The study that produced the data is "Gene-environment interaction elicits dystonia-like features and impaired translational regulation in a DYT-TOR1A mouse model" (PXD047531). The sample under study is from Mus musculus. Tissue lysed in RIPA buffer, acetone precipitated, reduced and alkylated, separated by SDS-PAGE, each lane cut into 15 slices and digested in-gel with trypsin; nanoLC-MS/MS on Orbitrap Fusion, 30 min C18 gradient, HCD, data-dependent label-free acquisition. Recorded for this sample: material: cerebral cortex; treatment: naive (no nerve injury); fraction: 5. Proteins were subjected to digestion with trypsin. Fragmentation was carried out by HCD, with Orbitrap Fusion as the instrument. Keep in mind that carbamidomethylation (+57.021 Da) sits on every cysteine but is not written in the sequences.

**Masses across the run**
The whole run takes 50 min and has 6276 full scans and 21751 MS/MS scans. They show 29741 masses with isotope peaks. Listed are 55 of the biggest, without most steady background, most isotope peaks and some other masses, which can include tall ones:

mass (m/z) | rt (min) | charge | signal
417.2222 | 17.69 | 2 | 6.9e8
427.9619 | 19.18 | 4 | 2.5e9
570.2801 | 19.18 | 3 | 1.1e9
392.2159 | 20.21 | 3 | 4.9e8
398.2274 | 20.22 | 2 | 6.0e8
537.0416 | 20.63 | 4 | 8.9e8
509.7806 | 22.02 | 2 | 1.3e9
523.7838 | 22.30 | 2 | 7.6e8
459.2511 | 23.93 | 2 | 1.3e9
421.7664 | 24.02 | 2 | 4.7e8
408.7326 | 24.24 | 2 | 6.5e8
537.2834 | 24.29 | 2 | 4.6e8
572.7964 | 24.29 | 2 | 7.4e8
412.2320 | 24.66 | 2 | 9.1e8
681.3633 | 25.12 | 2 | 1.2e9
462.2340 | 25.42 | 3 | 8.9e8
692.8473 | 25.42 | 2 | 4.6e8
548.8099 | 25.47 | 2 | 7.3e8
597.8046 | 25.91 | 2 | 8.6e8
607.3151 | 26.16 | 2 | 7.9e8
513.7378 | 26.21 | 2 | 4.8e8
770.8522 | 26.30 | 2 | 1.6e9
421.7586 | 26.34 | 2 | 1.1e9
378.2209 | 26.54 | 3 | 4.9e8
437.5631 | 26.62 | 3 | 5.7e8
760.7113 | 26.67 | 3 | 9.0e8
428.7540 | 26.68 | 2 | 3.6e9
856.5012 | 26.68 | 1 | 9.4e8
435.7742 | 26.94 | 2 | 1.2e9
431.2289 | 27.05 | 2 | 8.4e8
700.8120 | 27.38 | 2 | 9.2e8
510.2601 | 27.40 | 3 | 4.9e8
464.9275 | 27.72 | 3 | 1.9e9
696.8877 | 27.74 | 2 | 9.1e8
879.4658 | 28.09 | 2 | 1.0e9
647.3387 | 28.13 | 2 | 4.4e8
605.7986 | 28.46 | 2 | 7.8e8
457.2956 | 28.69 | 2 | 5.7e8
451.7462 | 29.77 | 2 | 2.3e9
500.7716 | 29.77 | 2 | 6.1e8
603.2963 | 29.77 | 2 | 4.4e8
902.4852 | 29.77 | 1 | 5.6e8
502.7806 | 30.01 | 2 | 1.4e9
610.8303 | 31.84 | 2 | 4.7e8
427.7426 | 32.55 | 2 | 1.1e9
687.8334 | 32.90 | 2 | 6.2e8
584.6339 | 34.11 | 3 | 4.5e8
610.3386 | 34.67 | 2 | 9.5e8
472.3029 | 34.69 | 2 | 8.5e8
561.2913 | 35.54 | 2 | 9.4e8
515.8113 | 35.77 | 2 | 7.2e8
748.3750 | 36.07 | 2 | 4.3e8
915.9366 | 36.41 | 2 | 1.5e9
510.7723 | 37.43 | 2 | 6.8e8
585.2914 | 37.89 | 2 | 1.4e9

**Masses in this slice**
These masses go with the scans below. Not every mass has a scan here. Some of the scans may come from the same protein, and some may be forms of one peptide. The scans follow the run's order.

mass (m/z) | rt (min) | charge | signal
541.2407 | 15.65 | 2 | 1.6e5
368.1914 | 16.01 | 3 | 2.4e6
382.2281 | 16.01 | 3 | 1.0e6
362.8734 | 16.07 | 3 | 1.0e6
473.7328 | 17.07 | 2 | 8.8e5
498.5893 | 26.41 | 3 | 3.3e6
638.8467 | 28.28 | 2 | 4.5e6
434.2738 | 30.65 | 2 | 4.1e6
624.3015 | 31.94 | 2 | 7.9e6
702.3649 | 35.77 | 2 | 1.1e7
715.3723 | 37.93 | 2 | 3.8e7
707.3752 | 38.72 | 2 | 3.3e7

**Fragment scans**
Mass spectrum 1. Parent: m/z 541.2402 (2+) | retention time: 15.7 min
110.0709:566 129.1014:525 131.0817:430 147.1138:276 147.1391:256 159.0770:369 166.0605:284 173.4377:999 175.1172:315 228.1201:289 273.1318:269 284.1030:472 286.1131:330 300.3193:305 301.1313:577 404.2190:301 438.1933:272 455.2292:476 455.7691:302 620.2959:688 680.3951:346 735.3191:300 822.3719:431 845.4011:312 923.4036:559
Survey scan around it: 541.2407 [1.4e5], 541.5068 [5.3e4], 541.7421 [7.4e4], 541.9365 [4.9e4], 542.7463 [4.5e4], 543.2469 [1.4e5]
Interpretation: SATSDSEATGR (confident)
Protein: Neugrin (Ngrn, Q99KS2)
Annotated peaks: 131.08 a_2+; 159.08 b_2+; 175.12 y_1+; 404.22 y_4+; 620.30 y_6+; 735.32 y_7+; 822.37 y_8+; 923.40 y_9+

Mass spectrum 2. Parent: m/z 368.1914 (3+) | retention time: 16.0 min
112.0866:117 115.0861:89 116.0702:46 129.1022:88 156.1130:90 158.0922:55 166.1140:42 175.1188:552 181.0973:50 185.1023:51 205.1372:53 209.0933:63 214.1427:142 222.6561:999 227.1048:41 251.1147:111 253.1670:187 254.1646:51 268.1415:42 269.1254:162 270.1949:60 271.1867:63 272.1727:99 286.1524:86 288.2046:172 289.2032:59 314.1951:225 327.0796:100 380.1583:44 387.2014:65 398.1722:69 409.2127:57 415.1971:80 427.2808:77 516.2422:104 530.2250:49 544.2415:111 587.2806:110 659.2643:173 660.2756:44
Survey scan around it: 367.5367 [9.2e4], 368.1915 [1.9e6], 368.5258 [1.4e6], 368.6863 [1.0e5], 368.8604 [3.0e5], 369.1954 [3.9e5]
Interpretation: EREEDLRR (confident)
Protein: Ras-related GTP-binding protein A (Rraga, Q80X95) (or a close relative)
Annotated peaks: 112.09 immonium R-NH3; 158.09 y_1-NH3+; 166.11 y_2++; 175.12 y_1+; 214.14 y_3-NH3++; 222.66 y_3++; 268.14 b_2-H2O+; 269.13 b_2-NH3+; 270.19 internal LR; 286.15 b_2+; 314.20 y_2-NH3+; 387.20 a_3+; 398.17 b_3-NH3+; 409.21 y_6++; 415.20 b_3+; 427.28 y_3-NH3+; 516.24 a_4+; 530.23 internal REED; 544.24 b_4+; 659.26 b_5+

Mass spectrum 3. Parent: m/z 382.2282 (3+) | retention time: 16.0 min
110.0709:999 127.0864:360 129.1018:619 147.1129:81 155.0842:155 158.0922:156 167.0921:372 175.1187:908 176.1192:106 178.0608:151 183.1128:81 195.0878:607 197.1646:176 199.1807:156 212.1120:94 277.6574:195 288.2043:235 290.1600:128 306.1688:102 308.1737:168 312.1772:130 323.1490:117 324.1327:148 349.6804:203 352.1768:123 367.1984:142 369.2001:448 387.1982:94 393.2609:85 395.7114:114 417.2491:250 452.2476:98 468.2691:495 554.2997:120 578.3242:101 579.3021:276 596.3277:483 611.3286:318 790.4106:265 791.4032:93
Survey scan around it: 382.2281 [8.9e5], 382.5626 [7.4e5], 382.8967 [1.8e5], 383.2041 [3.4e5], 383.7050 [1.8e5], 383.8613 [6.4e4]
Interpretation: KLLGHQVGHR (confident)
Protein: Calcium binding protein 1 (Cabp1, D3Z1M4)
Annotated peaks: 110.07 immonium H; 158.09 y_1-NH3+; 167.09 internal GH-CO; 175.12 y_1+; 195.09 internal GH; 308.17 internal LGH; 312.18 y_2+; 323.15 internal GHQ; 352.18 y_3-NH3+; 367.20 y_6++; 369.20 y_3+; 387.20 y_7-NH3++; 395.71 y_7++; 417.25 b_8++; 452.25 y_8++; 468.27 y_4+; 579.30 y_5-NH3+; 596.33 y_5+; 790.41 y_7+

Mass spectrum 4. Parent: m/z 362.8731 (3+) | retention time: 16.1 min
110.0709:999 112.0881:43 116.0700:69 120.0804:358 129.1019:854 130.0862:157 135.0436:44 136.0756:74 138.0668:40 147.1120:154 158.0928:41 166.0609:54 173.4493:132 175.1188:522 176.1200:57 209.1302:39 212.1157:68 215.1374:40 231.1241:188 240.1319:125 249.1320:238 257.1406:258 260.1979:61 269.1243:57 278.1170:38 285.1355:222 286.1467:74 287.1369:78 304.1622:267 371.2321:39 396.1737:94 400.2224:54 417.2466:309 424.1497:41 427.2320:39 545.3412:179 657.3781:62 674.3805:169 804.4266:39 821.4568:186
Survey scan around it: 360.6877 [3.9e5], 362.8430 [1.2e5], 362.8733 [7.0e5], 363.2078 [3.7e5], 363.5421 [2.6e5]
Interpretation: KHFEKLER (confident)
Protein: Ras-related GTP-binding protein A (Rraga, Q80X95) (or a close relative)
Annotated peaks: 110.07 immonium H; 112.09 immonium R-NH3; 120.08 immonium F; 158.09 y_1-NH3+; 175.12 y_1+; 176.12 y_1+ isotope; 209.13 y_3++; 249.13 b_2-NH3+; 257.14 internal HF-CO; 285.14 internal HF; 286.15 y_2-H2O+; 287.14 y_2-NH3+; 304.16 y_2+; 371.23 internal EKL; 400.22 y_3-NH3+; 417.25 y_3+; 545.34 y_4+; 674.38 y_5+; 804.43 y_6-NH3+; 821.46 y_6+

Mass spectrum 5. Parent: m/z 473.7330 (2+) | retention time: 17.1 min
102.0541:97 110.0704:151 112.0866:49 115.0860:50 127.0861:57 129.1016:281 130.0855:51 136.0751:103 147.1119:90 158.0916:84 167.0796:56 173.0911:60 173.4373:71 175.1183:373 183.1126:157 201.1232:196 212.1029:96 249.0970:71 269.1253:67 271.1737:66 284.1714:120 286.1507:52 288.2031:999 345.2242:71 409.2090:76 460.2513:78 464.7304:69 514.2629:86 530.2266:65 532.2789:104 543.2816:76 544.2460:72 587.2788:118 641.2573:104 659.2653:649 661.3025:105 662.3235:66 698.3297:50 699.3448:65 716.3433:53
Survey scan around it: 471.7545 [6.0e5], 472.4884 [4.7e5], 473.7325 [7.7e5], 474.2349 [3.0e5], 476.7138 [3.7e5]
Against scan 2, this peptide measures about 156.10 Da lighter. The peaks in common include that scan's b_2+, b_4+, b_5+ and y_1+.
Interpretation: EREEDLR (confident)
Protein: Ras-related GTP-binding protein A (Rraga, Q80X95) (or a close relative)
Annotated peaks: 102.05 a_1+; 112.09 immonium R-NH3; 158.09 y_1-NH3+; 175.12 y_1+; 269.13 b_2-NH3+; 271.17 y_2-NH3+; 286.15 b_2+; 288.20 y_2+; 409.21 y_6++; 464.73 prec-H2O++; 514.26 y_4-H2O+; 532.28 y_4+; 544.25 b_4+; 641.26 b_5-H2O+; 659.27 b_5+; 661.30 y_5+

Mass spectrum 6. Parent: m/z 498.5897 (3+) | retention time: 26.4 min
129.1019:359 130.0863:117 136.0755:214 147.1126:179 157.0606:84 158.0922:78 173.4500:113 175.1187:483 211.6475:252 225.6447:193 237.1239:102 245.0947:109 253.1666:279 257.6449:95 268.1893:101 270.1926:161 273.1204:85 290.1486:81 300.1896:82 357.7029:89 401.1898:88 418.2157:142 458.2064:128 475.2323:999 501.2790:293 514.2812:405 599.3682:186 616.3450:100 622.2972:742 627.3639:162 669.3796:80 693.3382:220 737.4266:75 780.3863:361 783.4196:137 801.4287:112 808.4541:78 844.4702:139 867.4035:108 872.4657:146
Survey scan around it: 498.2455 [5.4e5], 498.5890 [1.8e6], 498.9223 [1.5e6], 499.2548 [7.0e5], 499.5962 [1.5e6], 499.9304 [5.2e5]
Interpretation: LRPM[Oxidation]LSSAFGQDR (confident)
Protein: Calcium binding protein 1 (Cabp1, D3Z1M4)
Annotated peaks: 158.09 y_1-NH3+; 175.12 y_1+; 245.09 internal PM[Oxidation]; 253.17 b_2-NH3+; 257.64 b_4++; 270.19 b_2+; 273.12 y_2-NH3+; 290.15 y_2+; 357.70 b_6++; 458.21 y_4-NH3+; 475.23 y_4+; 514.28 b_4+; 599.37 a_5+; 622.30 y_5+; 627.36 b_5+; 693.34 y_6+; 783.42 b_7-H2O+; 801.43 b_7+; 844.47 a_8+; 867.40 y_8+; 872.47 b_8+

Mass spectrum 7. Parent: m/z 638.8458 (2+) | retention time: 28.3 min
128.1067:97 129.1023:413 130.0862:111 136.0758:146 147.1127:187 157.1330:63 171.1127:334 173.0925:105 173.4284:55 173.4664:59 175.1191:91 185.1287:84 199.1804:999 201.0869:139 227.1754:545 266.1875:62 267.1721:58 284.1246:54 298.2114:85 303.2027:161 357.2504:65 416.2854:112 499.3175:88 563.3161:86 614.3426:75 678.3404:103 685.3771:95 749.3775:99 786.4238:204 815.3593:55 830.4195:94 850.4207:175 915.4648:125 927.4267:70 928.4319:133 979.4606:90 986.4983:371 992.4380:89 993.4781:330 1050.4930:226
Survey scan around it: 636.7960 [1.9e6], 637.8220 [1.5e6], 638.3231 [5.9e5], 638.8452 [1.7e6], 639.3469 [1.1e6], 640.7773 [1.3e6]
Interpretation: LLAETADM[Oxidation]IGVK (confident)
Protein: Calcium binding protein 1 (Cabp1, D3Z1M4)
Annotated peaks: 129.10 y_1-H2O+; 130.09 y_1-NH3+; 147.11 y_1+; 171.11 internal IG; 199.18 a_2+; 201.09 internal AE; 227.18 b_2+; 298.21 b_3+; 303.20 y_3+; 416.29 y_4+; 499.32 y_5-CH4SO+; 563.32 y_5+; 614.34 y_6-CH4SO+; 678.34 y_6+; 685.38 y_7-CH4SO+; 749.38 y_7+; 786.42 y_8-CH4SO+; 850.42 y_8+; 915.46 y_9-CH4SO+; 979.46 y_9+; 986.50 y_10-CH4SO+; 1050.49 y_10+

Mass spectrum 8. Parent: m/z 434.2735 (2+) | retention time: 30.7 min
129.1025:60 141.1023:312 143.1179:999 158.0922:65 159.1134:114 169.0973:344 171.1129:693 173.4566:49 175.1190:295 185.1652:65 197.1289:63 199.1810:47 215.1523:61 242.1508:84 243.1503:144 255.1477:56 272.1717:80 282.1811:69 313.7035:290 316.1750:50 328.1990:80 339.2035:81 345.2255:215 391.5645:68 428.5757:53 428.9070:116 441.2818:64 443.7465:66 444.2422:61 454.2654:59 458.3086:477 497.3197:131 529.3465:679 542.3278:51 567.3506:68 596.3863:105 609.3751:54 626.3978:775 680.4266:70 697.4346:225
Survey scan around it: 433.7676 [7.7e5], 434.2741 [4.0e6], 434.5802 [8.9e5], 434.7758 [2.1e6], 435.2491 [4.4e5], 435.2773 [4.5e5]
Interpretation: GLAPALGLR (confident)
Protein: Calcium binding protein 1 (Cabp1, D3Z1M4)
Annotated peaks: 141.10 internal AP-CO; 143.12 a_2+; 158.09 y_1-NH3+; 169.10 internal AP; 171.11 b_2+; 175.12 y_1+; 242.15 b_3+; 282.18 internal LAP; 313.70 y_6++; 328.20 y_3-NH3+; 339.20 b_4+; 345.23 y_3+; 441.28 y_4-NH3+; 458.31 y_4+; 529.35 y_5+; 609.38 y_6-NH3+; 626.40 y_6+; 697.43 y_7+

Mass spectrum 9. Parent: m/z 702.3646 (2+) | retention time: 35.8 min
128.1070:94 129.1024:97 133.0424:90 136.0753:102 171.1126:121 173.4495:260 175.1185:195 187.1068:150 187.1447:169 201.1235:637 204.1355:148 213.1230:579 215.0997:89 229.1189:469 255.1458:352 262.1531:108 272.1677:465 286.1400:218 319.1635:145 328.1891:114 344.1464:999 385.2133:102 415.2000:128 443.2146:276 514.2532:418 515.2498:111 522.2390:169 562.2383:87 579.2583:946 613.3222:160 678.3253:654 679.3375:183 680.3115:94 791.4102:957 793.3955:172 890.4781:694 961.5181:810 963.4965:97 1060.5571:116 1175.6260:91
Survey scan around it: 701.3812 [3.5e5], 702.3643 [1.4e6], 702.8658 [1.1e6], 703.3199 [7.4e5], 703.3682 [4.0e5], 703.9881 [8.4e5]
Interpretation: DLDVAVLVGSM[Dioxidation]PR (probable)
Protein: Malate dehydrogenase, cytoplasmic (Mdh1, P14152)
Annotated peaks: 171.11 internal VA; 175.12 y_1+; 201.12 a_2+; 229.12 b_2+; 255.15 y_2-NH3+; 286.14 internal DVA; 328.19 internal LDV; 344.15 b_3+; 443.21 b_4+; 514.25 b_5+; 522.24 y_4+; 579.26 y_5+; 613.32 b_6+; 678.33 y_6+; 791.41 y_7+; 890.48 y_8+; 961.52 y_9+; 1175.63 y_11+

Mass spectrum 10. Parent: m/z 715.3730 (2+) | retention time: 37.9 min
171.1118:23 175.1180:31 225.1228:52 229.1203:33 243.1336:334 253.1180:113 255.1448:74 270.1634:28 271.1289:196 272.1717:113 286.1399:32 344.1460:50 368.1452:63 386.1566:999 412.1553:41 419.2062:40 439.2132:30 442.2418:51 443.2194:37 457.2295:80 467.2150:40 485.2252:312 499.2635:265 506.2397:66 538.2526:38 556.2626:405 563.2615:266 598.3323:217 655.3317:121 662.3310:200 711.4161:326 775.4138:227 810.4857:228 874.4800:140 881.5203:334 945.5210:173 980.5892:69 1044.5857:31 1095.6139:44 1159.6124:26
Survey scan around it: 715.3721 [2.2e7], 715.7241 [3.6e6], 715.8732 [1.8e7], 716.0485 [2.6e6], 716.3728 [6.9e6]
Interpretation: [Acetyl]-DLDVAVLVGSM[Oxidation]PR (probable)
Protein: Malate dehydrogenase, cytoplasmic (Mdh1, P14152)
Annotated peaks: 171.11 internal VA; 175.12 y_1+; 229.12 internal LD; 243.13 a_2+; 253.12 b_2-H2O+; 255.14 y_2-NH3+; 271.13 b_2+; 272.17 y_2+; 286.14 internal DVA; 368.15 b_3-H2O+; 386.16 b_3+; 419.21 y_3+; 442.24 y_4-CH4SO+; 457.23 a_4+; 467.22 b_4-H2O+; 485.23 b_4+; 499.26 y_5-CH4SO+; 506.24 y_4+; 538.25 b_5-H2O+; 556.26 b_5+; 563.26 y_5+; 598.33 y_6-CH4SO+; 655.33 b_6+; 662.33 y_6+; 711.42 y_7-CH4SO+; 775.41 y_7+; 810.49 y_8-CH4SO+; 874.48 y_8+; 881.52 y_9-CH4SO+; 945.52 y_9+; 980.59 y_10-CH4SO+; 1044.59 y_10+; 1095.61 y_11-CH4SO+; 1159.61 y_11+

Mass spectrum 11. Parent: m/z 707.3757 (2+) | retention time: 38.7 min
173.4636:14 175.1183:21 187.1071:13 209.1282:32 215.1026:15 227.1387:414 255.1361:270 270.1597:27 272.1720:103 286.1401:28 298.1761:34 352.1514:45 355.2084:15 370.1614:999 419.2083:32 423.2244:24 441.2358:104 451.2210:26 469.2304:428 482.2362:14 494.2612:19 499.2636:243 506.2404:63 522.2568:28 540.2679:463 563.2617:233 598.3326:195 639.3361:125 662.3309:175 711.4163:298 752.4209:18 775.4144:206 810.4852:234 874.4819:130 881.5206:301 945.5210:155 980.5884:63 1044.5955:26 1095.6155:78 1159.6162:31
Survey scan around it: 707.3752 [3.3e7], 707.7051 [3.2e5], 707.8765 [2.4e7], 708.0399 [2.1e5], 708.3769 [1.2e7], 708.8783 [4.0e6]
Relative to scan 10, this peptide measures about 15.99 Da lighter. Shared peaks include scan 10's y_4+, y_5+, y_6+, y_7+, y_8+, y_9+, y_10+ and y_11+. Shifted by that mass: that scan's b_2+ to 255.14, b_3+ to 370.16, b_4+ to 469.23, b_5+ to 540.27, b_6+ to 639.34.
Interpretation: [Delta:H(2)C(2)]-DLDVAVLVGSM[Oxidation]PR (probable)
Protein: Malate dehydrogenase, cytoplasmic (Mdh1, P14152)
Annotated peaks: 175.12 y_1+; 187.11 internal DV-CO; 215.10 internal DV; 227.14 a_2+; 255.14 b_2+; 272.17 y_2+; 286.14 internal DVA; 352.15 b_3-H2O+; 355.21 y_3-CH4SO+; 370.16 b_3+; 419.21 y_3+; 441.24 a_4+; 451.22 b_4-H2O+; 469.23 b_4+; 499.26 y_5-CH4SO+; 506.24 y_4+; 522.26 b_5-H2O+; 540.27 b_5+; 563.26 y_5+; 598.33 y_6-CH4SO+; 639.34 b_6+; 662.33 y_6+; 711.42 y_7-CH4SO+; 752.42 b_7+; 775.41 y_7+; 810.49 y_8-CH4SO+; 874.48 y_8+; 881.52 y_9-CH4SO+; 945.52 y_9+; 980.59 y_10-CH4SO+; 1044.60 y_10+; 1095.62 y_11-CH4SO+; 1159.62 y_11+

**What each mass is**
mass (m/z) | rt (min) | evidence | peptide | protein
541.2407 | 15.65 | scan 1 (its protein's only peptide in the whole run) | SATSDSEATGR | Ngrn (rests on one peptide)
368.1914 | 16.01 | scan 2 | EREEDLRR | Rraga (or a close relative)
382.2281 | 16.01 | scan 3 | KLLGHQVGHR | Cabp1
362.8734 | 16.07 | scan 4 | KHFEKLER | Rraga (or a close relative)
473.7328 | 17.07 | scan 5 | EREEDLR | Rraga (or a close relative)
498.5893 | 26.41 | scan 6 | LRPM[Oxidation]LSSAFGQDR | Cabp1
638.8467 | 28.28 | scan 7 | LLAETADM[Oxidation]IGVK | Cabp1
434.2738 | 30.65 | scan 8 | GLAPALGLR | Cabp1
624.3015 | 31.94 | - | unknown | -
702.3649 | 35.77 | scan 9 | DLDVAVLVGSM[Dioxidation]PR | Mdh1
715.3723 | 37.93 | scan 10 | [Acetyl]-DLDVAVLVGSM[Oxidation]PR | Mdh1
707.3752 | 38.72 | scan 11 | [Delta:H(2)C(2)]-DLDVAVLVGSM[Oxidation]PR | Mdh1

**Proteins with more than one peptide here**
- Scans 2, 4 and 5: 3 peptides of Ras-related GTP-binding protein A (Rraga, Q80X95). These scans cover residues 143-150 and 295-302 of its 313 residues. Each could also come from a close relative.
- Scans 3, 6, 7 and 8: 4 peptides of Calcium binding protein 1 (Cabp1, D3Z1M4). These scans cover residues 154-162, 188-200, 274-285 and 313-322 of its 350 residues.